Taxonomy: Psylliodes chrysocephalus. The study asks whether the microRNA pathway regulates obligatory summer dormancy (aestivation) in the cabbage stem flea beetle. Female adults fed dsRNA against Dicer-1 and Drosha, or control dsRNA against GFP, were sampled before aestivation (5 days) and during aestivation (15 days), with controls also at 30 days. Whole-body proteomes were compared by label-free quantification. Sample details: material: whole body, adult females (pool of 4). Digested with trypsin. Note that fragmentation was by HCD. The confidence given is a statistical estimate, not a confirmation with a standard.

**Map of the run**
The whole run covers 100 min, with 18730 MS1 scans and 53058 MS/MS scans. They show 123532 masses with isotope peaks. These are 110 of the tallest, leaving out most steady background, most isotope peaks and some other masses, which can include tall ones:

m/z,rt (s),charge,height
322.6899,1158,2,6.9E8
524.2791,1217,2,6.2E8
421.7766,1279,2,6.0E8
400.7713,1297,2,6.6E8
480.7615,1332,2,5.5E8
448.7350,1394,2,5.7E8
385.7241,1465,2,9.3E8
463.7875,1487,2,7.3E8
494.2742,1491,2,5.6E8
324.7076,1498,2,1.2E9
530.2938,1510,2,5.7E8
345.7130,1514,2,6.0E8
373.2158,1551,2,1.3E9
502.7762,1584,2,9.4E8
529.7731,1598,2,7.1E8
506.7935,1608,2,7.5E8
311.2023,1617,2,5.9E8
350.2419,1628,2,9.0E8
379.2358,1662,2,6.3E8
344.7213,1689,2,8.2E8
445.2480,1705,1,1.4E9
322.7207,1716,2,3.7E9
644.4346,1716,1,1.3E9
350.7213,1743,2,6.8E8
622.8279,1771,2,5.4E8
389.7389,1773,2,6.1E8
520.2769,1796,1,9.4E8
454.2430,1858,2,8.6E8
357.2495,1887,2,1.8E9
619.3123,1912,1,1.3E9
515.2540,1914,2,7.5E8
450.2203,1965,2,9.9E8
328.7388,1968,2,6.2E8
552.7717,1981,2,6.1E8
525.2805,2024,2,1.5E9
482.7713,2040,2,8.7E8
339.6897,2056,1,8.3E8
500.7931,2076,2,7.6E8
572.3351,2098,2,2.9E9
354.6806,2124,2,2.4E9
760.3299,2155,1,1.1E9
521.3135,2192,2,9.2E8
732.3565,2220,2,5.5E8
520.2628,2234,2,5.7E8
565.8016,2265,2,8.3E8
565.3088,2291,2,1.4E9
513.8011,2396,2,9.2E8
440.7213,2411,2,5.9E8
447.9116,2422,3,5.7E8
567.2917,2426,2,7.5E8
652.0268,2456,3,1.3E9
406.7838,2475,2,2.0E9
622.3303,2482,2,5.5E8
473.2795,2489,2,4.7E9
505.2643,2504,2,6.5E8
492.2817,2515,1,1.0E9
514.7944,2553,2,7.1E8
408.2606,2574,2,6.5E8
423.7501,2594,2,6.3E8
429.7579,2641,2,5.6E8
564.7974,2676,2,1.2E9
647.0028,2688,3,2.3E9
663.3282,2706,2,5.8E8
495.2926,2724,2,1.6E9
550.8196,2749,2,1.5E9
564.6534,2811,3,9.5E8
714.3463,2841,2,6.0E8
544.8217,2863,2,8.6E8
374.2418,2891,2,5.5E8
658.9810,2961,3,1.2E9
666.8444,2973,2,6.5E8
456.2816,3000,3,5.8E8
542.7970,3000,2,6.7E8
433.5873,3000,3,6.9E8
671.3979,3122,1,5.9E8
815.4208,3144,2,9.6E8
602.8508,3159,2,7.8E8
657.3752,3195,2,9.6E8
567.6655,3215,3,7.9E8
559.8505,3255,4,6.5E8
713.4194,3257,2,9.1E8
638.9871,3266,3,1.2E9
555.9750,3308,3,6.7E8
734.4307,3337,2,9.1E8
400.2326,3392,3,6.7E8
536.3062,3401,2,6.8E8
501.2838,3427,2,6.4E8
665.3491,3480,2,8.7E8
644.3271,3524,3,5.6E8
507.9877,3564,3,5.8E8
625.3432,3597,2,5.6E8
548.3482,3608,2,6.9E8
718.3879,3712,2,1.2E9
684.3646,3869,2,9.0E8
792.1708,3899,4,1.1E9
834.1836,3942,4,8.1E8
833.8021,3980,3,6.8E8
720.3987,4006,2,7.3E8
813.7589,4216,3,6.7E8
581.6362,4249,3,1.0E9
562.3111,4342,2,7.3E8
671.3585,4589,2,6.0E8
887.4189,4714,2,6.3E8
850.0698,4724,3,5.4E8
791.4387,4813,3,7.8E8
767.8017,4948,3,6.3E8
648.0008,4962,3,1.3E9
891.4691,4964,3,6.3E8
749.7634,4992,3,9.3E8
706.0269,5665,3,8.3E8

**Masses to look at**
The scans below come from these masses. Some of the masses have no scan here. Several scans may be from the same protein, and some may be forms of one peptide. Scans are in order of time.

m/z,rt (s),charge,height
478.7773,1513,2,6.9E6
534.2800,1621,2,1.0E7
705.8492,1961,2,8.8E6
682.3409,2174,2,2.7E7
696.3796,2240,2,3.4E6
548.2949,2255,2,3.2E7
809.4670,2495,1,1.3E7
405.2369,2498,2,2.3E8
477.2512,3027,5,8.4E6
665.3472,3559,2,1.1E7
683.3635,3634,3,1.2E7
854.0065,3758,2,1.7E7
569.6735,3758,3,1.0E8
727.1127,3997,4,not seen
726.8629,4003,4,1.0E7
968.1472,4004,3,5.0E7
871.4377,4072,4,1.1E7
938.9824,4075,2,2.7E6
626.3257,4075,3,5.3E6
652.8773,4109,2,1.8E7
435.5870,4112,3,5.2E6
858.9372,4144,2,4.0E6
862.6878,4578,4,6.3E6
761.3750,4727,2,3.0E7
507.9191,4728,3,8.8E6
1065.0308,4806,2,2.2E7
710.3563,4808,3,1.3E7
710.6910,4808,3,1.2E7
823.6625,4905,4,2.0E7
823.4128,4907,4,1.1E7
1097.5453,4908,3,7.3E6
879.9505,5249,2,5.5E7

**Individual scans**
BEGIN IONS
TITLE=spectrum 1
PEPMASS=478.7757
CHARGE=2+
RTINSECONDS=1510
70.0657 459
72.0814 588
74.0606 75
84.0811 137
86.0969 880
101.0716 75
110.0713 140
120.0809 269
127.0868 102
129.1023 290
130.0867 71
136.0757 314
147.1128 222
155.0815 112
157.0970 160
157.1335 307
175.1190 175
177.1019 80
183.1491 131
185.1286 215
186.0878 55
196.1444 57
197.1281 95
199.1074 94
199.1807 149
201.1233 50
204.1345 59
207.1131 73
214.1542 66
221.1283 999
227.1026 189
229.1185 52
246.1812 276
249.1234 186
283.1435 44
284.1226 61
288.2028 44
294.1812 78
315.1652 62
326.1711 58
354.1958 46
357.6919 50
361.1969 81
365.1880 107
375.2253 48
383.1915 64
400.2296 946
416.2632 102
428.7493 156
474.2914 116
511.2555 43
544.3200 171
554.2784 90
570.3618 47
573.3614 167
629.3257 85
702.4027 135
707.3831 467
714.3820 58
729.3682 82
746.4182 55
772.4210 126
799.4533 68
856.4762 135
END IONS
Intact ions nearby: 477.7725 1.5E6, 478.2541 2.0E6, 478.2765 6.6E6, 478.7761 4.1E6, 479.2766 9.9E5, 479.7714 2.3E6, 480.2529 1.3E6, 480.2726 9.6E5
Fragment assignments: 147.1128 = y1, 204.1345 = y2, 570.3618 = y6, 772.4210 = y8, 185.1286 = b2, 129.1023 = y1-H2O, 130.0867 = y1-NH3, 157.1335 = a2, 383.1915 = DGLP internal, 70.0657 = P immonium, 72.0814 = V immonium, 84.0811 = K-NH3 immonium, 86.0969 = L/I immonium
Leading candidate: LASDGLPVGK (60%)
Protein: Peroxisomal membrane protein 11C (PSYICH_LOCUS3399, A0A9P0G9K6), if the peptide is right

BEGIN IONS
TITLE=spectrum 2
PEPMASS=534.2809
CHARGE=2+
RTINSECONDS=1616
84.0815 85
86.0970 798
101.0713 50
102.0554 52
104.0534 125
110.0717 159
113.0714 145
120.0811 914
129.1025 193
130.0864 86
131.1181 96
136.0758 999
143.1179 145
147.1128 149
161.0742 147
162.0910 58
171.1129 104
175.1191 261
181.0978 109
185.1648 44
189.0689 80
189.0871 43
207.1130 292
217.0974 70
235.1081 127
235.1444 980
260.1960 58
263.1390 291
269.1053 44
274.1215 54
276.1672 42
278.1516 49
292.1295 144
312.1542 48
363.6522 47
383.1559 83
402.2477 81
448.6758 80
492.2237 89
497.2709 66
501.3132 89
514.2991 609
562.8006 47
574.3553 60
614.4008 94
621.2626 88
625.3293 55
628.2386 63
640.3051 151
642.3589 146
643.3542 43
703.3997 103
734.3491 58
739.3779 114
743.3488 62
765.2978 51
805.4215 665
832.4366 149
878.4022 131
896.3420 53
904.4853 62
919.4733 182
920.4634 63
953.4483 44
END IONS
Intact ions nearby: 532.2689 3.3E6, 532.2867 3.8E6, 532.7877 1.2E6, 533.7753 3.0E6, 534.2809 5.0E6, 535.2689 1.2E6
Fragment assignments: 175.1191 = y1, 514.2991 = y4, 642.3589 = y5, 805.4215 = y6, 904.4853 = y7, 263.1390 = b2, 497.2709 = y4-NH3, 625.3293 = y5-NH3, 235.1444 = a2, 292.1295 = YQ internal, 86.0970 = L/I immonium, 101.0713 = Q immonium, 102.0554 = E immonium, 136.0758 = Y immonium
Leading candidate: YVYQPLER (99%)
Protein: Coatomer subunit delta (PSYICH_LOCUS1077, A0A9P0CGY0)

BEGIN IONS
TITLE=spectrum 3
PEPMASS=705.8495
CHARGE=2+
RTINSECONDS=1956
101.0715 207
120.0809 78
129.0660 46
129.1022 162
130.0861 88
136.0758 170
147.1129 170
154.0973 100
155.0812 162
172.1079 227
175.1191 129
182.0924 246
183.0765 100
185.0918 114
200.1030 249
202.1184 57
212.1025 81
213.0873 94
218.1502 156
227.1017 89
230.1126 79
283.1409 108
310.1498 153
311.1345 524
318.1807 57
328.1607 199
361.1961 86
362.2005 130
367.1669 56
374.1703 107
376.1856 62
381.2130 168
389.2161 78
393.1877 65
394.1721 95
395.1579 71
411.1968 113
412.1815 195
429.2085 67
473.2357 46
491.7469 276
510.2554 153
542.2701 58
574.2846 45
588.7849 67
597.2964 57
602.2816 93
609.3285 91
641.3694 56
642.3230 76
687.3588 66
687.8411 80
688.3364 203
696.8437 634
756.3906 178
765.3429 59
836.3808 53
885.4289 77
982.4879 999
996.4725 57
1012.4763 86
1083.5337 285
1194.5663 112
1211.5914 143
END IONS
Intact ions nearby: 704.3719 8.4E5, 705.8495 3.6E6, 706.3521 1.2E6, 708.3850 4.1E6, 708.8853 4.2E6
Fragment assignments: 147.1129 = y1, 218.1502 = y2, 381.2130 = y3, 510.2554 = y4, 609.3285 = y5, 756.3906 = y6, 885.4289 = y7, 982.4879 = y8, 491.7469 = y8++, 1083.5337 = y9, 542.2701 = y9++, 1211.5914 = y10, 200.1030 = b2, 328.1607 = b3, 429.2085 = b4, 129.1022 = y1-H2O, 130.0861 = y1-NH3, 1194.5663 = y10-NH3, 597.2964 = y10-H2O++, 182.0924 = b2-H2O, 183.0765 = b2-NH3, 310.1498 = b3-H2O, 311.1345 = b3-NH3, 411.1968 = b4-H2O, 412.1815 = b4-NH3, 1012.4763 = b9-H2O, 101.0715 = a1, 172.1079 = a2, 696.8437 = p-H2O++, 202.1184 = QT-CO internal, 212.1025 = QT-H2O internal, 227.1017 = PE internal, 230.1126 = QT internal, 374.1703 = PEF internal, 376.1856 = EFV internal, 473.2357 = PEFV internal, 602.2816 = PEFVE internal, 765.3429 = PEFVEY internal, 120.0809 = F immonium, 136.0758 = Y immonium
Leading candidate: QAQTPEFVEYAK (99%)
Protein: Serine hydroxymethyltransferase (PSYICH_LOCUS1901, A0A9P0CFD9)

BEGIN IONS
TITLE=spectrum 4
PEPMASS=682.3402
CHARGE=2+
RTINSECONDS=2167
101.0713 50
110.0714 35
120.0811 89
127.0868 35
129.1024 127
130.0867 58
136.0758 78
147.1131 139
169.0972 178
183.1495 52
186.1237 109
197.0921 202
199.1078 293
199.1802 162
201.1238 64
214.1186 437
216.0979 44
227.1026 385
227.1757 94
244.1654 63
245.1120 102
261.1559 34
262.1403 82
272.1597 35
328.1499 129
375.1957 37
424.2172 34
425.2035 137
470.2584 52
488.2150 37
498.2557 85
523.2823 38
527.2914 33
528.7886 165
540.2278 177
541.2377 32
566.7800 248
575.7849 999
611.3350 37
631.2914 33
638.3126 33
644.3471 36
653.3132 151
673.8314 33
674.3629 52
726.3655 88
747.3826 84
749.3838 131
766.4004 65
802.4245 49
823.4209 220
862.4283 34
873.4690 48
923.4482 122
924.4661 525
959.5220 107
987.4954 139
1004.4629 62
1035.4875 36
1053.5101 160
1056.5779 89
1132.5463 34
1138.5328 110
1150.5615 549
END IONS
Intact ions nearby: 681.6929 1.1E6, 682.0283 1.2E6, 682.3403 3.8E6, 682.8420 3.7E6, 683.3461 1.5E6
Fragment assignments: 147.1131 = y1, 262.1403 = y2, 425.2035 = y3, 540.2278 = y4, 653.3132 = y5, 766.4004 = y6, 823.4209 = y7, 924.4661 = y8, 1053.5101 = y9, 1150.5615 = y10, 575.7849 = y10++, 214.1186 = b2, 129.1024 = y1-H2O, 130.0867 = y1-NH3, 245.1120 = y2-NH3, 1132.5463 = y10-H2O, 566.7800 = y10-H2O++, 197.0921 = b2-NH3, 186.1237 = a2, 673.8314 = p-NH3++, 199.1078 = PE-CO internal, 199.1802 = LI-CO internal, 227.1026 = PE internal, 227.1757 = LI internal, 272.1597 = TGL internal, 328.1499 = PET internal, 498.2557 = PETGL internal, 136.0758 = Y immonium
Leading candidate: VNPETGLIDYDK (99%)
Protein: Serine hydroxymethyltransferase (PSYICH_LOCUS1901, A0A9P0CFD9)
Likely also present: LRQEFQANPPLPGSYTPK (3+), giving 244.1654 = y2, 527.2914 = b4, 674.3629 = b5, 749.3838 = y7, 802.4245 = b6, 959.5220 = y9, 987.4954 = b8, 1056.5779 = y10

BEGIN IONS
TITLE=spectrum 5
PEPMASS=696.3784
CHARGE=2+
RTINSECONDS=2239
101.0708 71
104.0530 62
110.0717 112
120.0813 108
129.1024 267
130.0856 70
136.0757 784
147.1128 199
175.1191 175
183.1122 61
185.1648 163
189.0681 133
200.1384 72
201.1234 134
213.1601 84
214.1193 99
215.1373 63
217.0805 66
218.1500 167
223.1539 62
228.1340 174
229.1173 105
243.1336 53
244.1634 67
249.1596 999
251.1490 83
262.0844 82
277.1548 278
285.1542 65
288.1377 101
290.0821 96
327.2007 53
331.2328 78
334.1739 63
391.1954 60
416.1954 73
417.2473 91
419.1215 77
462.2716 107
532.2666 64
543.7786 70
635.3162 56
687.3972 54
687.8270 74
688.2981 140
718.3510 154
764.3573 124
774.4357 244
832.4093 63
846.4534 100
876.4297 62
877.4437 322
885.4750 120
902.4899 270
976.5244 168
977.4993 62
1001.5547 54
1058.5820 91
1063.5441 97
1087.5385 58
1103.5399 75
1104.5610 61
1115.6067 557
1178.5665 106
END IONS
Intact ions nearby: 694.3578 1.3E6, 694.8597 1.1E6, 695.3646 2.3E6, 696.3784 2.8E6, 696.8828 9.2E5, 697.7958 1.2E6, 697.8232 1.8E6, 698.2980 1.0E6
Fragment assignments: 147.1128 = y1, 218.1500 = y2, 331.2328 = y3, 687.3972 = y6, 774.4357 = y7, 902.4899 = y8, 1001.5547 = y9, 1058.5820 = y10, 1115.6067 = y11, 277.1548 = b2, 334.1739 = b3, 391.1954 = b4, 129.1024 = y1-H2O, 130.0856 = y1-NH3, 200.1384 = y2-H2O, 201.1234 = y2-NH3, 885.4750 = y8-NH3, 249.1596 = a2, 214.1193 = GGV internal, 215.1373 = EL-CO internal, 228.1340 = VQ internal, 243.1336 = EL internal, 285.1542 = GVQ internal, 327.2007 = LGGV internal, 101.0708 = Q immonium, 136.0757 = Y immonium
Leading candidate: YLGGVQSNELLAK (99%)
Protein: Peroxisomal membrane protein 11C (PSYICH_LOCUS3399, A0A9P0G9K6)

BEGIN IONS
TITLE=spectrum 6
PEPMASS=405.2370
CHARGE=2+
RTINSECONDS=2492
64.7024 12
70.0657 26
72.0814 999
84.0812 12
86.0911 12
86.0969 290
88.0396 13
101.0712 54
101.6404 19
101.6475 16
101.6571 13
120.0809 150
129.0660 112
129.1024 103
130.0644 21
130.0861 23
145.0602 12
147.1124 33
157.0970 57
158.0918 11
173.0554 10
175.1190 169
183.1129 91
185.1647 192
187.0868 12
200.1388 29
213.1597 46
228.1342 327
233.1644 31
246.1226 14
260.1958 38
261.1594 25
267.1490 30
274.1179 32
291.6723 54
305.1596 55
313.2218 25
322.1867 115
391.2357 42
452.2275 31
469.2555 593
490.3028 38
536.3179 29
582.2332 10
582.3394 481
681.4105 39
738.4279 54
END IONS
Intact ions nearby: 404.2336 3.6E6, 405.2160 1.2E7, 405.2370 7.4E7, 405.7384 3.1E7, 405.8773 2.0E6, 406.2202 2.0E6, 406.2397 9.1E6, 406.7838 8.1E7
Fragment assignments: 175.1190 = y1, 322.1867 = y2, 469.2555 = y3, 582.3394 = y4, 291.6723 = y4++, 681.4105 = y5, 738.4279 = y6, 129.0660 = b2, 228.1342 = b3, 158.0918 = y1-NH3, 305.1596 = y2-NH3, 452.2275 = y3-NH3, 101.0712 = a2, 200.1388 = a3, 129.1024 = GV-CO internal, 157.0970 = GV internal, 185.1647 = VI-CO internal, 213.1597 = VI internal, 233.1644 = IF-CO internal, 261.1594 = IF internal, 72.0814 = V immonium, 86.0969 = L/I immonium, 120.0809 = F immonium
Leading candidate: AGVIFFR (99%)
Protein: Serine hydroxymethyltransferase (PSYICH_LOCUS1901, A0A9P0CFD9)

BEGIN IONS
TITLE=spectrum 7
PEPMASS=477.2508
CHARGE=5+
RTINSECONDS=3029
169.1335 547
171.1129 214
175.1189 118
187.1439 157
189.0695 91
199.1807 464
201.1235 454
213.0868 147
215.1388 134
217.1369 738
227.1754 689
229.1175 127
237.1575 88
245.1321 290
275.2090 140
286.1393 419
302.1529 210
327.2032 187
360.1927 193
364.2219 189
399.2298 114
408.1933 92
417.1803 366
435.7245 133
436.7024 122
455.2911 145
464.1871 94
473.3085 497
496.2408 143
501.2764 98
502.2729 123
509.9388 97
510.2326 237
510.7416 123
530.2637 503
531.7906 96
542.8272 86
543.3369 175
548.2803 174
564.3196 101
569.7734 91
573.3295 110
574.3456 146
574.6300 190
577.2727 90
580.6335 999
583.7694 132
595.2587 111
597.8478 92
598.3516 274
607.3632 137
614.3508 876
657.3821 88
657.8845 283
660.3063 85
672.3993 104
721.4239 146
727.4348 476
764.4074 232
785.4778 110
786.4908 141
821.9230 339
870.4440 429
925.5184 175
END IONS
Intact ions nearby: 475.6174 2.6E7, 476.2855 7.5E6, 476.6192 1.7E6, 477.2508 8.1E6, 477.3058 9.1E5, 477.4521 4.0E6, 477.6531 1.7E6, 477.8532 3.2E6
Fragment assignments: 275.2090 = y2, 473.3085 = y4, 237.1575 = y4++, 721.4239 = y6, 925.5184 = y8, 531.7906 = y9++, 764.4074 = y14++, 509.9388 = y14+++, 821.9230 = y15++, 548.2803 = y15+++, 870.4440 = y16++, 580.6335 = y16+++, 245.1321 = b2, 302.1529 = b3, 530.2637 = b5, 217.1369 = a2, 502.2729 = a5, 286.1393 = GLD internal, 327.2032 = PTK internal, 417.1803 = MGLD internal, 464.1871 = PDGGH internal, 577.2727 = PDGGHL internal
Leading candidate: IMGLDLPDGGHLTHGFFTPTKK (99%)
Protein: Serine hydroxymethyltransferase (PSYICH_LOCUS1901, A0A9P0CFD9)

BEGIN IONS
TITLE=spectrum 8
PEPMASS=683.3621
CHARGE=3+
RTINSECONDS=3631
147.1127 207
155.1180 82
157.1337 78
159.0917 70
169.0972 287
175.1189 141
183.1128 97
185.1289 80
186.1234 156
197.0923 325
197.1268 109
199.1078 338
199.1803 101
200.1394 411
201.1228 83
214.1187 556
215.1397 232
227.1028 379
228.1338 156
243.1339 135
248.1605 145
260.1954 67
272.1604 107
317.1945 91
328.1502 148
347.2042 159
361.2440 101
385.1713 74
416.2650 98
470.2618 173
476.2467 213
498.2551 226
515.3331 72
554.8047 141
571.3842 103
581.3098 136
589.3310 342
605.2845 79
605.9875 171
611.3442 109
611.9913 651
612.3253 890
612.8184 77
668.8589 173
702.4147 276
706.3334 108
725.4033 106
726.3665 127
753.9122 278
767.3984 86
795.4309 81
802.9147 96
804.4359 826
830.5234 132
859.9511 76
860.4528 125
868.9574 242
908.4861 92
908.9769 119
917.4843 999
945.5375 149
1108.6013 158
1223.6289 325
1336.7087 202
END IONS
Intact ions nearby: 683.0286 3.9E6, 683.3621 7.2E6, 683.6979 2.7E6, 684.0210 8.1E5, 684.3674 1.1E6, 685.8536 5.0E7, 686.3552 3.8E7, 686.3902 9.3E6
Fragment assignments: 175.1189 = y1, 347.2042 = y3, 476.2467 = y4, 589.3310 = y5, 702.4147 = y6, 945.5375 = y8, 1108.6013 = y9, 554.8047 = y9++, 1223.6289 = y10, 1336.7087 = y11, 668.8589 = y11++, 725.4033 = y12++, 753.9122 = y13++, 804.4359 = y14++, 868.9574 = y15++, 917.4843 = y16++, 611.9913 = y16+++, 214.1187 = b2, 795.4309 = y14-H2O++, 859.9511 = y15-H2O++, 860.4528 = y15-NH3++, 908.4861 = y16-H2O++, 908.9769 = y16-NH3++, 197.0923 = b2-NH3, 186.1234 = a2, 199.1078 = PE-CO internal, 215.1397 = LE-CO internal, 227.1028 = PE internal, 243.1339 = LE internal, 272.1604 = TGL internal, 328.1502 = PET internal, 385.1713 = PETG internal, 498.2551 = PETGL internal, 611.3442 = PETGLI internal, 612.3253 = y16+++ 13C
Leading candidate: VNPETGLIDYDKLLETAR isolated at M+1 (99%)
Protein: Serine hydroxymethyltransferase (PSYICH_LOCUS1901, A0A9P0CFD9)

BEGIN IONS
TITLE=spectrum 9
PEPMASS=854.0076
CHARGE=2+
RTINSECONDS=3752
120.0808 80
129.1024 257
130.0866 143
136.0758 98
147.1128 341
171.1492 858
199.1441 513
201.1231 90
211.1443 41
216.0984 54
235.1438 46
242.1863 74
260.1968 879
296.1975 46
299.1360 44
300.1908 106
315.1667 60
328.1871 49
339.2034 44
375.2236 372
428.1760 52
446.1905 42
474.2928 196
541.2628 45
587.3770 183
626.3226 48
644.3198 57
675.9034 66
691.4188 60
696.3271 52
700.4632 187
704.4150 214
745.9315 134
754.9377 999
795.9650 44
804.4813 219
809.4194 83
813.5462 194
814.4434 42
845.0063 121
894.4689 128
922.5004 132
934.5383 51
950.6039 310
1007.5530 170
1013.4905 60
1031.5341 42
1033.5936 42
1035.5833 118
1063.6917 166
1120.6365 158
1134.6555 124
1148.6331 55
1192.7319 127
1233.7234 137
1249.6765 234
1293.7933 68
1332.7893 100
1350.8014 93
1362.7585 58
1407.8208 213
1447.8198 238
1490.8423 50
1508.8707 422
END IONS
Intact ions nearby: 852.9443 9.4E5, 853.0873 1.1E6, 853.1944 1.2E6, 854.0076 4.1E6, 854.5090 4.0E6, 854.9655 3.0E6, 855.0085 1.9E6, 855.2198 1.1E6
Fragment assignments: 147.1128 = y1, 260.1968 = y2, 375.2236 = y3, 474.2928 = y4, 587.3770 = y5, 700.4632 = y6, 813.5462 = y7, 950.6039 = y8, 1063.6917 = y9, 1192.7319 = y10, 1350.8014 = y12, 675.9034 = y12++, 1407.8208 = y13, 704.4150 = y13++, 1508.8707 = y14, 754.9377 = y14++, 199.1441 = b2, 300.1908 = b3, 644.3198 = b7, 894.4689 = b9, 1007.5530 = b10, 1120.6365 = b11, 1233.7234 = b12, 1332.7893 = b13, 1447.8198 = b14, 129.1024 = y1-H2O, 130.0866 = y1-NH3, 242.1863 = y2-H2O, 745.9315 = y14-H2O++, 795.9650 = y15-NH3++, 339.2034 = b4-H2O, 171.1492 = a2, 845.0063 = p-H2O++, 201.1231 = VT internal, 216.0984 = TGG internal, 315.1667 = VTGG internal, 328.1871 = LVD internal
Leading candidate: VVTGGTELHLLLVDLK (99%)
Protein: Serine hydroxymethyltransferase (PSYICH_LOCUS1901, A0A9P0CFD9)

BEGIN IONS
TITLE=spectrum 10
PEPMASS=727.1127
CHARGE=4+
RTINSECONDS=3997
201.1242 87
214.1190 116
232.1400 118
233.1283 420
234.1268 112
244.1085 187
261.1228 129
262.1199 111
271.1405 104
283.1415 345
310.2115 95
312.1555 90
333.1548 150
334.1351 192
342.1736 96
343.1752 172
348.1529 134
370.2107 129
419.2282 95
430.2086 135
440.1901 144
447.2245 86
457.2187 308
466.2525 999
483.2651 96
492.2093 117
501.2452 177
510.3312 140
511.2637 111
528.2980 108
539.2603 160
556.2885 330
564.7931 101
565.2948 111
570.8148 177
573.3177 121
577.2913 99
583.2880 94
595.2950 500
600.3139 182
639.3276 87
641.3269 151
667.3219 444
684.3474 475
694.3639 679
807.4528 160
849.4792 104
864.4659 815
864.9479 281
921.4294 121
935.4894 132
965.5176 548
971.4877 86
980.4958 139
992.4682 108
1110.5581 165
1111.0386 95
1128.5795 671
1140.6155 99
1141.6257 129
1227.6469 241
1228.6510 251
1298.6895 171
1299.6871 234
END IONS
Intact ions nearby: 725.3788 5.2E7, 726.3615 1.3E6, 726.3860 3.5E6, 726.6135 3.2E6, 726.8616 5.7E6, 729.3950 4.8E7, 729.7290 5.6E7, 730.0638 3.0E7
Fragment assignments: 232.1400 = y2, 466.2525 = y4, 595.2950 = y5, 694.3639 = y6, 807.4528 = y7, 864.4659 = y8, 965.5176 = y9, 483.2651 = y9++, 1128.5795 = y10, 564.7931 = y10++, 1227.6469 = y11, 1298.6895 = y12, 864.9479 = y16++, 980.4958 = y19++, 244.1085 = b2, 343.1752 = b3, 457.2187 = b4, 556.2885 = b5, 684.3474 = b6, 577.2913 = y5-H2O, 641.3269 = y12-NH3++, 971.4877 = y19-H2O++, 440.1901 = b4-NH3, 539.2603 = b5-NH3, 667.3219 = b6-NH3, 214.1190 = VN internal, 233.1283 = PY-CO internal, 261.1228 = PY internal, 271.1405 = GVN internal, 348.1529 = PYS internal, 370.2107 = GVNV internal, 492.2093 = PYSGS internal, 565.2948 = y10++ 13C, 1228.6510 = y11 13C, 1299.6871 = y12 13C
Leading candidate: WGVNVQPYSGSPAN(deam)FAVYTGIVEPHGR isolated at M+2 (75%); WGVNVQPYSGSPANFAVYTGIVEPHGR isolated at M+3 (15%)
Protein: Serine hydroxymethyltransferase (PSYICH_LOCUS1901, A0A9P0CFD9)

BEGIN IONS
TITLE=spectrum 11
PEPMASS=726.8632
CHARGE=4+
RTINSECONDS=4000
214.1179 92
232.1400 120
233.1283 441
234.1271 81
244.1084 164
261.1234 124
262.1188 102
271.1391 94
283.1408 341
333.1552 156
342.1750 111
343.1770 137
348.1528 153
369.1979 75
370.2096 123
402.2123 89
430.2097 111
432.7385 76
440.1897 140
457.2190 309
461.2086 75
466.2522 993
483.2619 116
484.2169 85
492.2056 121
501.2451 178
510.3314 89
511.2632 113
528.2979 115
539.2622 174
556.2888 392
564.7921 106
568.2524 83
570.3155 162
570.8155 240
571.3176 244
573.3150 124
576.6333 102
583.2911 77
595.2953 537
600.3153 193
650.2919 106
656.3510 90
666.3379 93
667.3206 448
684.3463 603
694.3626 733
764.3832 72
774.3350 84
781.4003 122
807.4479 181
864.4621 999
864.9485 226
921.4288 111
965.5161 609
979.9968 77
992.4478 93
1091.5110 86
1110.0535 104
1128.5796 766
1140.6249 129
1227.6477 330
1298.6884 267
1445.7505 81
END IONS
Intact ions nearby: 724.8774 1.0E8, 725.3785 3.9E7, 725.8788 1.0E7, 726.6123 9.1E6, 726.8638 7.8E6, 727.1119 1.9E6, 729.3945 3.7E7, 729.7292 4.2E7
Fragment assignments: 232.1400 = y2, 369.1979 = y3, 466.2522 = y4, 595.2953 = y5, 694.3626 = y6, 807.4479 = y7, 864.4621 = y8, 432.7385 = y8++, 965.5161 = y9, 483.2619 = y9++, 1128.5796 = y10, 564.7921 = y10++, 1227.6477 = y11, 1298.6884 = y12, 1445.7505 = y13, 576.6333 = y16+++, 979.9968 = y19++, 1110.0535 = y21++, 244.1084 = b2, 343.1770 = b3, 457.2190 = b4, 556.2888 = b5, 684.3463 = b6, 781.4003 = b7, 440.1897 = b4-NH3, 539.2622 = b5-NH3, 666.3379 = b6-H2O, 667.3206 = b6-NH3, 656.3510 = a6, 214.1179 = VN internal, 233.1283 = PY-CO internal, 261.1234 = PY internal, 262.1188 = NF internal, 271.1391 = GVN internal, 283.1408 = PAN internal, 333.1552 = ANF internal, 342.1750 = NVQ internal, 348.1528 = PYS internal, 370.2096 = GVNV internal, 430.2097 = PANF internal, 492.2056 = PYSGS internal, 501.2451 = PANFA internal, 600.3153 = PANFAV internal
Leading candidate: WGVNVQPYSGSPANFAVYTGIVEPHGR isolated at M+2 (98%)
Protein: Serine hydroxymethyltransferase (PSYICH_LOCUS1901, A0A9P0CFD9)

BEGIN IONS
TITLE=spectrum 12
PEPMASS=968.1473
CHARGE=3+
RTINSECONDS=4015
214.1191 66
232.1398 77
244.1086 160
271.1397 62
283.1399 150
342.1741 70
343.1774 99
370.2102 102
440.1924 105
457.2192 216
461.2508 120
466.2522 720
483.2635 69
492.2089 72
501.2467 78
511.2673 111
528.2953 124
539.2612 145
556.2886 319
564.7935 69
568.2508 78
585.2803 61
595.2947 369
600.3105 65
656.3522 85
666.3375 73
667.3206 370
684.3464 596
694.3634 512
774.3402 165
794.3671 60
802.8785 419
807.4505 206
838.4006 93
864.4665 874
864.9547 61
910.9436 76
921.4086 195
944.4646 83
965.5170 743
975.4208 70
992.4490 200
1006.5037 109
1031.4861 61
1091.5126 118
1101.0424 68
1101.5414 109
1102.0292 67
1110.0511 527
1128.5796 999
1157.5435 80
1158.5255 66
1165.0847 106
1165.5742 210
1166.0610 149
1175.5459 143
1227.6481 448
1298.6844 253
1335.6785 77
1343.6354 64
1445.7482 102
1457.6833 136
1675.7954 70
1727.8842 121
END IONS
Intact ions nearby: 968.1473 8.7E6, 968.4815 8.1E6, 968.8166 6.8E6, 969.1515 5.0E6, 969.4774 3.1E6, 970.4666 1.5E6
Fragment assignments: 232.1398 = y2, 466.2522 = y4, 595.2947 = y5, 694.3634 = y6, 807.4505 = y7, 864.4665 = y8, 965.5170 = y9, 483.2635 = y9++, 1128.5796 = y10, 564.7935 = y10++, 1227.6481 = y11, 1298.6844 = y12, 1445.7482 = y13, 1727.8842 = y16, 1110.0511 = y21++, 244.1086 = b2, 343.1774 = b3, 457.2192 = b4, 556.2886 = b5, 684.3464 = b6, 944.4646 = b8, 1031.4861 = b9, 1175.5459 = b11, 1343.6354 = b13, 1457.6833 = b14, 1675.7954 = b16, 1101.0424 = y21-H2O++, 1101.5414 = y21-NH3++, 1165.0847 = y22-H2O++, 1165.5742 = y22-NH3++, 440.1924 = b4-NH3, 539.2612 = b5-NH3, 666.3375 = b6-H2O, 667.3206 = b6-NH3, 1157.5435 = b11-H2O, 1158.5255 = b11-NH3, 528.2953 = a5, 656.3522 = a6, 214.1191 = VN internal, 271.1397 = GVN internal, 283.1399 = PAN internal, 370.2102 = GVNV internal, 492.2089 = PYSGS internal, 501.2467 = PANFA internal, 600.3105 = PANFAV internal
Leading candidate: WGVNVQPYSGSPANFAVYTGIVEPHGR (99%)
Protein: Serine hydroxymethyltransferase (PSYICH_LOCUS1901, A0A9P0CFD9)

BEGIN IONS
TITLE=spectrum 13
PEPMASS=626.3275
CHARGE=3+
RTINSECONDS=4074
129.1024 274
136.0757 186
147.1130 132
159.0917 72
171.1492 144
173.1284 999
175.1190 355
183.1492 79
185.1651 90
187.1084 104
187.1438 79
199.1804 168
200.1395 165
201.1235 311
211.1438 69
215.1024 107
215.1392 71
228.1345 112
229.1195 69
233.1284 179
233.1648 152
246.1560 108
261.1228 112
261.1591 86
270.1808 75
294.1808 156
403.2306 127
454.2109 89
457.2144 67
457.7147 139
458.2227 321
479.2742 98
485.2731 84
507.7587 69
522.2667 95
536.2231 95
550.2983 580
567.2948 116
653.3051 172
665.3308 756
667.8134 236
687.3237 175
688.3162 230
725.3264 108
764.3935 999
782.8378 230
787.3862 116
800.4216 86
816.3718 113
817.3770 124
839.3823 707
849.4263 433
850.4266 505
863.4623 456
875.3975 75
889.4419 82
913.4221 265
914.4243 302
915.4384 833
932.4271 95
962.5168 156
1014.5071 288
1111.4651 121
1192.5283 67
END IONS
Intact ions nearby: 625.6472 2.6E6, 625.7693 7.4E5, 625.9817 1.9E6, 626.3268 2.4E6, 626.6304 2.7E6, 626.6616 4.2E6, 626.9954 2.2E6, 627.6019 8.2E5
Fragment assignments: 175.1190 = y1, 403.2306 = y3, 550.2983 = y4, 665.3308 = y5, 764.3935 = y6, 863.4623 = y7, 962.5168 = y8, 228.1345 = b2, 485.2731 = b4, 687.3237 = b6, 800.4216 = b7, 915.4384 = b8, 458.2227 = b8++, 1014.5071 = b9, 507.7587 = b9++, 200.1395 = a2
Leading candidate: NLKESDIDVVVDFIDR (99%)
Protein: Serine hydroxymethyltransferase (PSYICH_LOCUS1901, A0A9P0CFD9)
Likely also present: GFRPLYDIPYMFEAR (3+), giving 246.1560 = y2, 522.2667 = y4, 653.3051 = y5, 816.3718 = y6, 849.4263 = b7, 913.4221 = y7

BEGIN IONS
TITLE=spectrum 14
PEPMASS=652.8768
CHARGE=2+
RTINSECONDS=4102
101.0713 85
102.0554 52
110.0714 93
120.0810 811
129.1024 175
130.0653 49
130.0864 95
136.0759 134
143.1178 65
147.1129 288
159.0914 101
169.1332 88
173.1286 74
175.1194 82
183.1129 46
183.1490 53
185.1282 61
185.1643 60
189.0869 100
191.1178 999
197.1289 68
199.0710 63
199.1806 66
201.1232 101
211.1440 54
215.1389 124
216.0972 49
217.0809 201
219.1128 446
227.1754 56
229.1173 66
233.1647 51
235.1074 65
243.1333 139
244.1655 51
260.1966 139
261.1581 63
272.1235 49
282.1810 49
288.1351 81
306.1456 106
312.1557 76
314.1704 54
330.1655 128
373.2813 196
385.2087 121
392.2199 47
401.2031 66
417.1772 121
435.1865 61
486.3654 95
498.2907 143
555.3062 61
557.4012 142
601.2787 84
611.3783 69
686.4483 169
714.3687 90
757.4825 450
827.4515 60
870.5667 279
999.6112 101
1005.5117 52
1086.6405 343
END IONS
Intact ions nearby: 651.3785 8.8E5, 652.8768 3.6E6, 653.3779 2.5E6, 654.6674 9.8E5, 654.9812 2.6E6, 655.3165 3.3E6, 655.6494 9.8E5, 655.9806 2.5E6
Fragment assignments: 147.1129 = y1, 260.1966 = y2, 373.2813 = y3, 486.3654 = y4, 557.4012 = y5, 686.4483 = y6, 757.4825 = y7, 870.5667 = y8, 999.6112 = y9, 1086.6405 = y10, 219.1128 = b2, 306.1456 = b3, 435.1865 = b4, 129.1024 = y1-H2O, 130.0864 = y1-NH3, 288.1351 = b3-H2O, 417.1772 = b4-H2O, 191.1178 = a2, 185.1282 = LA internal, 189.0869 = SE-CO internal, 199.0710 = SE-H2O internal, 199.1806 = IL-CO internal, 215.1389 = EL-CO internal, 217.0809 = SE internal, 227.1754 = IL internal, 235.1074 = FS internal, 243.1333 = EL internal, 272.1235 = AEA internal, 312.1557 = SEL-H2O internal, 314.1704 = ELA internal, 330.1655 = SEL internal, 385.2087 = LAEA internal, 401.2031 = SELA internal, 102.0554 = E immonium, 120.0810 = F immonium
Leading candidate: AFSELAEAILIK (99%)
Protein: Ras-related protein Rab-10 (PSYICH_LOCUS13875, A0A9P0D8B2)

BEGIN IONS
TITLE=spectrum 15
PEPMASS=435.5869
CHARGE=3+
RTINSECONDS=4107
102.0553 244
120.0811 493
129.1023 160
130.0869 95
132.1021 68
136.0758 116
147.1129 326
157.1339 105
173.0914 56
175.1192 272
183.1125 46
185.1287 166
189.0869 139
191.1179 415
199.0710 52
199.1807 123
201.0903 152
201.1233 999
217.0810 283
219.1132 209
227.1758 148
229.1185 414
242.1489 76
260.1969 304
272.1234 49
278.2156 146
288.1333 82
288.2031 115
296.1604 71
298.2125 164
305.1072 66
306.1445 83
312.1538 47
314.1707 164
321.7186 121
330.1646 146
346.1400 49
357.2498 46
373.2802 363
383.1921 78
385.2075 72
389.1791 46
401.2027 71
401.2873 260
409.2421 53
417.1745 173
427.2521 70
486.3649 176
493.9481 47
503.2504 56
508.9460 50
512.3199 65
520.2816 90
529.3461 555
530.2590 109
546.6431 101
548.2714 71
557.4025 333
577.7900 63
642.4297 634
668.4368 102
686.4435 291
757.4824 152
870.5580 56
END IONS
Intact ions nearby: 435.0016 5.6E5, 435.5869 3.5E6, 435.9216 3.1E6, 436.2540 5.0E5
Same neutral mass as scan 14, in a different charge state and at about the same time. Recurring here: that scan's y1, y2, y3, y4, y5, y6, y7 and y8.
Fragment assignments: 147.1129 = y1, 260.1969 = y2, 373.2802 = y3, 486.3649 = y4, 557.4025 = y5, 686.4435 = y6, 757.4824 = y7, 870.5580 = y8, 219.1132 = b2, 306.1445 = b3, 548.2714 = b5, 129.1023 = y1-H2O, 130.0869 = y1-NH3, 668.4368 = y6-H2O, 288.1333 = b3-H2O, 417.1745 = b4-H2O, 530.2590 = b5-H2O, 191.1179 = a2, 272.1234 = AEA internal, 296.1604 = ELA-H2O internal, 298.2125 = AIL internal, 312.1538 = SEL-H2O internal, 314.1707 = ELA internal, 330.1646 = SEL internal, 385.2075 = LAEA internal, 401.2027 = SELA internal, 427.2521 = EAIL internal, 102.0553 = E immonium, 120.0811 = F immonium
Leading candidate: AFSELAEAILIK (99%)
Protein: Ras-related protein Rab-10 (PSYICH_LOCUS13875, A0A9P0D8B2)

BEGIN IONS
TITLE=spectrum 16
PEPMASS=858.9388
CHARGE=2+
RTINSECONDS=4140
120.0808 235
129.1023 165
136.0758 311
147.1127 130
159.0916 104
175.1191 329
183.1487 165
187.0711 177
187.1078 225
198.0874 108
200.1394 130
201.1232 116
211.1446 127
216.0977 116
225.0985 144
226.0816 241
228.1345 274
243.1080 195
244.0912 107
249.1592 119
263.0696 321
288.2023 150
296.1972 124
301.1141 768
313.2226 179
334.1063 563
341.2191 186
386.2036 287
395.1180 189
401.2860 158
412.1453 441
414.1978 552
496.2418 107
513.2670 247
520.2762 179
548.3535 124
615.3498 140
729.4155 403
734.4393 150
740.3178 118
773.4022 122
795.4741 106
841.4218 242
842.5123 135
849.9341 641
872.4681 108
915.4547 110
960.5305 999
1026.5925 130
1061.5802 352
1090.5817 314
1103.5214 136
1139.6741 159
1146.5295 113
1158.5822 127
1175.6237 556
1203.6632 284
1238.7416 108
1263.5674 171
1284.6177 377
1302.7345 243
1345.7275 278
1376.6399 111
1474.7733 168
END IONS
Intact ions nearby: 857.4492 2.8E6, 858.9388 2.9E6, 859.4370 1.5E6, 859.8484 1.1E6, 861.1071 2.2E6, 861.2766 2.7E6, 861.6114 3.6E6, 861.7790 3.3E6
Fragment assignments: 175.1191 = y1, 773.4022 = y6, 872.4681 = y7, 1263.5674 = y10, 1376.6399 = y11, 228.1345 = b3, 341.2191 = b4, 200.1394 = a3, 313.2226 = a4, 849.9341 = p-H2O++
Leading candidate: LGGILC(cam)C(cam)AVC(cam)LDLPR (90%)
Protein: Cysteine and histidine-rich protein 1 (PSYICH_LOCUS3852, A0A9P0CQ01)

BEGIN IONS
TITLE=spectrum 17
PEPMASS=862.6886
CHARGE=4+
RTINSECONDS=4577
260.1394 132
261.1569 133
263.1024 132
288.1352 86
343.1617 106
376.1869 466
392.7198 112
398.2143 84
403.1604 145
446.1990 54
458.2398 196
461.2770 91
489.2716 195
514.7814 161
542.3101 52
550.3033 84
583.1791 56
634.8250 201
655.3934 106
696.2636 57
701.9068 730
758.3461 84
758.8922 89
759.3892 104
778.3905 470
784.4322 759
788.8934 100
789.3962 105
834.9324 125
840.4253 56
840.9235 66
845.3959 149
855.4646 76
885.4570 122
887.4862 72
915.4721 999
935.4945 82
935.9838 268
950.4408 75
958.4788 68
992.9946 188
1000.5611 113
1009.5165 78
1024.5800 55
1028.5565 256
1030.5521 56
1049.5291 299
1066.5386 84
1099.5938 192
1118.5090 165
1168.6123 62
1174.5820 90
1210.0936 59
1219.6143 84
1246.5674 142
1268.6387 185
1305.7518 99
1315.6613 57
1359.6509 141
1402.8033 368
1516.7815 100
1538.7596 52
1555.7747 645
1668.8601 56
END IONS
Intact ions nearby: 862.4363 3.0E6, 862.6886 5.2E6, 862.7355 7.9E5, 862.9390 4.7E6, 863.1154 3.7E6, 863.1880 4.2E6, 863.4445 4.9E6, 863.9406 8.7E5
Fragment assignments: 261.1569 = y2, 398.2143 = y3, 845.3959 = y7, 958.4788 = y8, 1118.5090 = y9, 1246.5674 = y10, 1359.6509 = y11, 1555.7747 = y13, 778.3905 = y13++, 1668.8601 = y14, 834.9324 = y14++, 885.4570 = y15++, 935.9838 = y16++, 1009.5165 = y17++, 1066.5386 = y18++, 1174.5820 = y20++, 1210.0936 = y21++, 542.3101 = b5, 655.3934 = b6, 784.4322 = b7, 392.7198 = b7++, 915.4721 = b8, 458.2398 = b8++, 1028.5565 = b9, 514.7814 = b9++, 1099.5938 = b10, 550.3033 = b10++, 1315.6613 = b12, 788.8934 = b14++, 1538.7596 = y13-NH3, 1168.6123 = b11-H2O, 1000.5611 = a9, 789.3962 = b14++ 13C
Leading candidate: RQVTGLEMIASENFTTLPVLQC(cam)LSSC(cam)LHNK isolated at M+1 (99%)
Protein: Serine hydroxymethyltransferase (PSYICH_LOCUS1901, A0A9P0CFD9)

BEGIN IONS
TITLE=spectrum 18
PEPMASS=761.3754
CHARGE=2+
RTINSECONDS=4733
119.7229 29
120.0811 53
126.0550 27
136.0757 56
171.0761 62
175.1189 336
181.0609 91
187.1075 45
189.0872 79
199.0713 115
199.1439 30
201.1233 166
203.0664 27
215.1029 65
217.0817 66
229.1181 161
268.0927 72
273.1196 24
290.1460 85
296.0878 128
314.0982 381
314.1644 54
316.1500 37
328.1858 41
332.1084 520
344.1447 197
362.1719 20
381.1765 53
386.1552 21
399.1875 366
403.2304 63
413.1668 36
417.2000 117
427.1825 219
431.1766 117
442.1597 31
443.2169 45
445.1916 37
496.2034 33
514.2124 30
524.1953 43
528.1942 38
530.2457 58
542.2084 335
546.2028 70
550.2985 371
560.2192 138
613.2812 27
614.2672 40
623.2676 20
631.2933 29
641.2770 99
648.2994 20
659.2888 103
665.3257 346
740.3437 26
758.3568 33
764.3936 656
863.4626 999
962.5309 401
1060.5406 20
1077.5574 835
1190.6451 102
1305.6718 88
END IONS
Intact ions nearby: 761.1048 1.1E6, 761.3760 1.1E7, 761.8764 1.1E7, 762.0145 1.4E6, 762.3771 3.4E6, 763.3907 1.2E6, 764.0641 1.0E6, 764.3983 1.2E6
Relative to scan 13, this peptide measures about 355.22 Da lighter. Recurring here: that scan's y1, y3, y4, y5, y6, y7 and y8. Shifted by that mass: that scan's b6 to 332.1084 (b3 here), b7 to 445.1916 (b4 here), b8 to 560.2192 (b5 here), b9 to 659.2888 (b6 here).
Fragment assignments: 175.1189 = y1, 290.1460 = y2, 403.2304 = y3, 550.2985 = y4, 665.3257 = y5, 764.3936 = y6, 863.4626 = y7, 962.5309 = y8, 1077.5574 = y9, 1190.6451 = y10, 1305.6718 = y11, 217.0817 = b2, 332.1084 = b3, 445.1916 = b4, 560.2192 = b5, 659.2888 = b6, 758.3568 = b7, 273.1196 = y2-NH3, 648.2994 = y5-NH3, 1060.5406 = y9-NH3, 199.0713 = b2-H2O, 314.0982 = b3-H2O, 427.1825 = b4-H2O, 542.2084 = b5-H2O, 641.2770 = b6-H2O, 740.3437 = b7-H2O, 189.0872 = a2, 417.2000 = a4, 631.2933 = a6, 187.1075 = DV-CO internal, 199.1439 = VV internal, 201.1233 = DI-CO internal, 203.0664 = SD internal, 215.1029 = DV internal, 229.1181 = DI internal, 316.1500 = SDI internal, 328.1858 = IDV internal, 344.1447 = DID internal, 362.1719 = VDF internal, 431.1766 = SDID internal, 443.2169 = DIDV internal, 120.0811 = F immonium
Leading candidate: ESDIDVVVDFIDR (99%)
Protein: Serine hydroxymethyltransferase (PSYICH_LOCUS1901, A0A9P0CFD9)

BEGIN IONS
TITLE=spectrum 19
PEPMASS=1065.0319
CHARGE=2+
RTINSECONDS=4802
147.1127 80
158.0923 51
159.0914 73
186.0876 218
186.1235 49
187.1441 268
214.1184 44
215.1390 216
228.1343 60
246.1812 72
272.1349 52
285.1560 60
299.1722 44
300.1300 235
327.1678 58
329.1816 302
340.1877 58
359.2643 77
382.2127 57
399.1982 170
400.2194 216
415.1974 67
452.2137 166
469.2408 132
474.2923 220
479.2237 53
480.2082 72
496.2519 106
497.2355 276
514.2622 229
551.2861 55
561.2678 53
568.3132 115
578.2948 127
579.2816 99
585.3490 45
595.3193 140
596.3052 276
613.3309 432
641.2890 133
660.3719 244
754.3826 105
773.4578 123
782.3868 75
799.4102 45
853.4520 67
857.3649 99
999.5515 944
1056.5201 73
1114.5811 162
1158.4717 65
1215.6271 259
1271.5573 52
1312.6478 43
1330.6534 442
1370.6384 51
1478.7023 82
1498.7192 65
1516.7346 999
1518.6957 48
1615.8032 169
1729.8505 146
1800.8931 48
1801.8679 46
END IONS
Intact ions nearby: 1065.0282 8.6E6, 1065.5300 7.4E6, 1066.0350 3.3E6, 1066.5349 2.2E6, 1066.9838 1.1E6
Fragment assignments: 147.1127 = y1, 246.1812 = y2, 359.2643 = y3, 474.2923 = y4, 660.3719 = y5, 773.4578 = y6, 999.5515 = y8, 1114.5811 = y9, 1215.6271 = y10, 1330.6534 = y11, 1516.7346 = y12, 1615.8032 = y13, 1729.8505 = y14, 1800.8931 = y15, 215.1390 = b2, 329.1816 = b3, 400.2194 = b4, 514.2622 = b5, 613.3309 = b6, 799.4102 = b7, 1312.6478 = y11-H2O, 1498.7192 = y12-H2O, 382.2127 = b4-H2O, 496.2519 = b5-H2O, 497.2355 = b5-NH3, 595.3193 = b6-H2O, 596.3052 = b6-NH3, 782.3868 = b7-NH3, 187.1441 = a2, 1056.5201 = p-NH3++, 158.0923 = NA-CO internal, 186.0876 = NA internal, 186.1235 = NV-CO internal, 214.1184 = NV internal, 228.1343 = LN internal, 285.1560 = ANV internal, 299.1722 = LNA internal, 300.1300 = NAN internal, 340.1877 = PEL internal, 399.1982 = NANV internal, 415.1974 = LWD internal, 641.2890 = PELWD internal, 754.3826 = PELWDL internal, 159.0914 = W immonium
Leading candidate: TLNANVWDTDPELWDLVK (99%)
Protein: Serine hydroxymethyltransferase (PSYICH_LOCUS1901, A0A9P0CFD9)

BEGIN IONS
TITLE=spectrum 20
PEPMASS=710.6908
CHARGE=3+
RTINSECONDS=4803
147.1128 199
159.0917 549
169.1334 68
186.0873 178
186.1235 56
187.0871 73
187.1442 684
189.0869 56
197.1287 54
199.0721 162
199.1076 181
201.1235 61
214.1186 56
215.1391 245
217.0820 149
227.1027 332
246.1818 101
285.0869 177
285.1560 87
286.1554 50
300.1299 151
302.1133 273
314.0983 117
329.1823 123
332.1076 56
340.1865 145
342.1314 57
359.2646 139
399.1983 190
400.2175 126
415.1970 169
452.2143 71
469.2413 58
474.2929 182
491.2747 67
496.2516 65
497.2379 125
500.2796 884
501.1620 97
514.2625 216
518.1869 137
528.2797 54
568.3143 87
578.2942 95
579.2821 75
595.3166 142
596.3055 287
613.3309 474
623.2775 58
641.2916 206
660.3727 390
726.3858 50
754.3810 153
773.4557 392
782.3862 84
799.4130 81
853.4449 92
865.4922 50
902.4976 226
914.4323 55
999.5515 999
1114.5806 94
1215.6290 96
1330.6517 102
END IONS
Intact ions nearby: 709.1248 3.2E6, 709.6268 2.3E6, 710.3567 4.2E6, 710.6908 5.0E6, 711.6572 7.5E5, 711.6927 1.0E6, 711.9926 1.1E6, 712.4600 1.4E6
Fragment assignments: 147.1128 = y1, 246.1818 = y2, 359.2646 = y3, 474.2929 = y4, 660.3727 = y5, 773.4557 = y6, 902.4976 = y7, 999.5515 = y8, 500.2796 = y8++, 1114.5806 = y9, 1215.6290 = y10, 1330.6517 = y11, 215.1391 = b2, 329.1823 = b3, 400.2175 = b4, 514.2625 = b5, 613.3309 = b6, 799.4130 = b7, 914.4323 = b8, 491.2747 = y8-H2O++, 197.1287 = b2-H2O, 496.2516 = b5-H2O, 497.2379 = b5-NH3, 595.3166 = b6-H2O, 596.3055 = b6-NH3, 782.3862 = b7-NH3, 187.1442 = a2, 186.0873 = NA internal, 186.1235 = NV-CO internal, 189.0869 = DT-CO internal, 199.0721 = DT-H2O internal, 199.1076 = PE-CO internal, 214.1186 = NV internal, 217.0820 = DT internal, 227.1027 = PE internal, 285.1560 = ANV internal, 286.1554 = VW internal, 300.1299 = NAN internal, 302.1133 = WD internal, 314.0983 = DTD-H2O internal, 332.1076 = DTD internal, 340.1865 = PEL internal, 342.1314 = DPE internal, 399.1983 = NANV internal, 415.1970 = LWD internal, 518.1869 = WDTD internal, 528.2797 = LWDL internal, 641.2916 = PELWD internal, 754.3810 = PELWDL internal, 159.0917 = W immonium
Leading candidate: TLNANVWDTDPELWDLVK isolated at M+1 (99%)
Protein: Serine hydroxymethyltransferase (PSYICH_LOCUS1901, A0A9P0CFD9)

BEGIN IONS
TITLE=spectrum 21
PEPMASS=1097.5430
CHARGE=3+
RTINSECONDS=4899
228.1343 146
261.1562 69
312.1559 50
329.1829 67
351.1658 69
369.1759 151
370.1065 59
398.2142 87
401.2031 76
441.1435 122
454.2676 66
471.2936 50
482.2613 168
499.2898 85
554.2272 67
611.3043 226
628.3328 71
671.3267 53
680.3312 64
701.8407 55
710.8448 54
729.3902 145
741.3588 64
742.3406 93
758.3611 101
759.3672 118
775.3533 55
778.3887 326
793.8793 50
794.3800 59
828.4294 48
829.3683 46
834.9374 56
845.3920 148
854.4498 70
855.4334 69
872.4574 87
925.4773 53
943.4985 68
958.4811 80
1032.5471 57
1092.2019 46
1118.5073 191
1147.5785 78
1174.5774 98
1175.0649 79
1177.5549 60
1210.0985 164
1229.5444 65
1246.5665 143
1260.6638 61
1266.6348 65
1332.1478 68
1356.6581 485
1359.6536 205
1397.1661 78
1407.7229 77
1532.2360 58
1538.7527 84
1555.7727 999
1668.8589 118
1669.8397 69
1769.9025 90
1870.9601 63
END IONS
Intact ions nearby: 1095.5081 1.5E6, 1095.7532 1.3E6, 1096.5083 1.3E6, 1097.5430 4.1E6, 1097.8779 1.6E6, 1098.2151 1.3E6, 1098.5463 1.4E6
Fragment assignments: 261.1562 = y2, 398.2142 = y3, 671.3267 = y5, 758.3611 = y6, 845.3920 = y7, 958.4811 = y8, 1118.5073 = y9, 1246.5665 = y10, 1359.6536 = y11, 680.3312 = y11++, 1555.7727 = y13, 778.3887 = y13++, 1668.8589 = y14, 834.9374 = y14++, 1769.9025 = y15, 1870.9601 = y16, 1174.5774 = y20++, 1210.0985 = y21++, 1266.6348 = y22++, 1332.1478 = y23++, 1532.2360 = y27++, 228.1343 = b2, 329.1829 = b3, 499.2898 = b5, 628.3328 = b6, 759.3672 = b7, 872.4574 = b8, 943.4985 = b9, 1229.5444 = y10-NH3, 1538.7527 = y13-NH3, 312.1559 = b3-NH3, 369.1759 = b4-NH3, 482.2613 = b5-NH3, 611.3043 = b6-NH3, 741.3588 = b7-H2O, 742.3406 = b7-NH3, 854.4498 = b8-H2O, 855.4334 = b8-NH3, 925.4773 = b9-H2O, 471.2936 = a5, 401.2031 = TGLE internal
Leading candidate: QVTGLEMIASENFTTLPVLQC(cam)LSSC(cam)LHNK (99%)
Protein: Serine hydroxymethyltransferase (PSYICH_LOCUS1901, A0A9P0CFD9)

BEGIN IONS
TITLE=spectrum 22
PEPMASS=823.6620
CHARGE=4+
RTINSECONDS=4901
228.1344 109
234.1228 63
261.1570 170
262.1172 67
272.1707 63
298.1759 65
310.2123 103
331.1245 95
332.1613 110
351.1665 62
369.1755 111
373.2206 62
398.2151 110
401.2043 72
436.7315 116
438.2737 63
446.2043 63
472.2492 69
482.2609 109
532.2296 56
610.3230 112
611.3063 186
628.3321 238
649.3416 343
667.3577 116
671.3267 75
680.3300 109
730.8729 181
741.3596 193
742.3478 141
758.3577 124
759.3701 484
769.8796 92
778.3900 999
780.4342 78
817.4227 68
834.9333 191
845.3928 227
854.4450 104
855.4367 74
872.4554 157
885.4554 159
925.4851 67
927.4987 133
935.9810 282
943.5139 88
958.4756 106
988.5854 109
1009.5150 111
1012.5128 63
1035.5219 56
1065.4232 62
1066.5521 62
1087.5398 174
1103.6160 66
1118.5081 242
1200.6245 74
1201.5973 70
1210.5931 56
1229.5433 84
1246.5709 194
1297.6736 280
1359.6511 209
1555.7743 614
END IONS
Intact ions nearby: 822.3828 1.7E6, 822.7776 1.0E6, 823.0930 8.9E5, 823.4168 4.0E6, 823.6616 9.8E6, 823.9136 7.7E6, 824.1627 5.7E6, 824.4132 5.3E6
Fragment assignments: 261.1570 = y2, 398.2151 = y3, 671.3267 = y5, 758.3577 = y6, 845.3928 = y7, 958.4756 = y8, 1118.5081 = y9, 1246.5709 = y10, 1359.6511 = y11, 680.3300 = y11++, 1555.7743 = y13, 778.3900 = y13++, 834.9333 = y14++, 885.4554 = y15++, 935.9810 = y16++, 1009.5150 = y17++, 228.1344 = b2, 628.3321 = b6, 759.3701 = b7, 872.4554 = b8, 1229.5433 = y10-NH3, 769.8796 = y13-NH3++, 369.1755 = b4-NH3, 482.2609 = b5-NH3, 610.3230 = b6-H2O, 611.3063 = b6-NH3, 741.3596 = b7-H2O, 742.3478 = b7-NH3, 854.4450 = b8-H2O, 855.4367 = b8-NH3, 925.4851 = b9-H2O, 1012.5128 = b10-H2O, 234.1228 = NF-CO internal, 262.1172 = NF internal, 310.2123 = LPV internal, 331.1245 = SEN internal, 401.2043 = TGLE internal, 438.2737 = PVLQ internal
Leading candidate: QVTGLEMIASENFTTLPVLQC(cam)LSSC(cam)LHNK isolated at M+1 (95%)
Protein: Serine hydroxymethyltransferase (PSYICH_LOCUS1901, A0A9P0CFD9)

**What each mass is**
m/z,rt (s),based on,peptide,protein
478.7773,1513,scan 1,LASDGLPVGK (uncertain),"Peroxisomal membrane protein 11C (A0A9P0G9K6), if the peptide is right"
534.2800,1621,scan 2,YVYQPLER,Coatomer subunit delta (A0A9P0CGY0)
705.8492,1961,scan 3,QAQTPEFVEYAK,Serine hydroxymethyltransferase (A0A9P0CFD9)
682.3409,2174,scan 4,VNPETGLIDYDK,Serine hydroxymethyltransferase (A0A9P0CFD9)
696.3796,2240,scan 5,YLGGVQSNELLAK,Peroxisomal membrane protein 11C (A0A9P0G9K6)
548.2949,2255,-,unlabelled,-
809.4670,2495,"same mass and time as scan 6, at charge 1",AGVIFFR,Serine hydroxymethyltransferase (A0A9P0CFD9)
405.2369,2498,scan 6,AGVIFFR,Serine hydroxymethyltransferase (A0A9P0CFD9)
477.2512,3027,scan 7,IMGLDLPDGGHLTHGFFTPTKK,Serine hydroxymethyltransferase (A0A9P0CFD9)
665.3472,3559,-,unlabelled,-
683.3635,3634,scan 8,VNPETGLIDYDKLLETAR isolated at M+1,Serine hydroxymethyltransferase (A0A9P0CFD9)
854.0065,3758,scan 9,VVTGGTELHLLLVDLK,Serine hydroxymethyltransferase (A0A9P0CFD9)
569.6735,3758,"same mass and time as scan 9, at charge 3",VVTGGTELHLLLVDLK,Serine hydroxymethyltransferase (A0A9P0CFD9)
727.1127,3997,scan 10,WGVNVQPYSGSPAN(deam)FAVYTGIVEPHGR isolated at M+2 (uncertain),Serine hydroxymethyltransferase (A0A9P0CFD9)
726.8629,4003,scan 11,WGVNVQPYSGSPANFAVYTGIVEPHGR isolated at M+2,Serine hydroxymethyltransferase (A0A9P0CFD9)
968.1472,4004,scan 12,WGVNVQPYSGSPANFAVYTGIVEPHGR,Serine hydroxymethyltransferase (A0A9P0CFD9)
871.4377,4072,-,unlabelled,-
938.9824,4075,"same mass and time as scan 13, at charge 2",NLKESDIDVVVDFIDR,Serine hydroxymethyltransferase (A0A9P0CFD9)
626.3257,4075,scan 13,NLKESDIDVVVDFIDR,Serine hydroxymethyltransferase (A0A9P0CFD9)
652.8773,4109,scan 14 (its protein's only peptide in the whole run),AFSELAEAILIK,Ras-related protein Rab-10 (A0A9P0D8B2) (rests on one peptide)
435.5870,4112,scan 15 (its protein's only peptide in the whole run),AFSELAEAILIK,Ras-related protein Rab-10 (A0A9P0D8B2) (rests on one peptide)
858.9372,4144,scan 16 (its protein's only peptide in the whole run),LGGILC(cam)C(cam)AVC(cam)LDLPR,Cysteine and histidine-rich protein 1 (A0A9P0CQ01) (rests on one peptide)
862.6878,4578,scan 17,RQVTGLEMIASENFTTLPVLQC(cam)LSSC(cam)LHNK isolated at M+1,Serine hydroxymethyltransferase (A0A9P0CFD9)
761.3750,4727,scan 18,ESDIDVVVDFIDR,Serine hydroxymethyltransferase (A0A9P0CFD9)
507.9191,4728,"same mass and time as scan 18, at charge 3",ESDIDVVVDFIDR,Serine hydroxymethyltransferase (A0A9P0CFD9)
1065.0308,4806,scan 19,TLNANVWDTDPELWDLVK,Serine hydroxymethyltransferase (A0A9P0CFD9)
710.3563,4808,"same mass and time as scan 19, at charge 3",TLNANVWDTDPELWDLVK,Serine hydroxymethyltransferase (A0A9P0CFD9)
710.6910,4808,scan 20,TLNANVWDTDPELWDLVK isolated at M+1,Serine hydroxymethyltransferase (A0A9P0CFD9)
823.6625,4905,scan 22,QVTGLEMIASENFTTLPVLQC(cam)LSSC(cam)LHNK isolated at M+1,Serine hydroxymethyltransferase (A0A9P0CFD9)
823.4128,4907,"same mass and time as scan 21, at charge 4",QVTGLEMIASENFTTLPVLQC(cam)LSSC(cam)LHNK,Serine hydroxymethyltransferase (A0A9P0CFD9)
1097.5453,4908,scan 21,QVTGLEMIASENFTTLPVLQC(cam)LSSC(cam)LHNK,Serine hydroxymethyltransferase (A0A9P0CFD9)
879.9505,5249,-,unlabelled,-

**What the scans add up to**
- Scans 3, 4, 6, 7, 8, 9, 10, 11, 12, 13, 17, 18, 19, 20, 21 and 22: 12 peptides of Serine hydroxymethyltransferase (PSYICH_LOCUS1901, A0A9P0CFD9). These scans cover residues 41-58, 63-92, 131-179, 194-211, 284-290, 337-348, 368-383 and 431-446 of its 501 residues.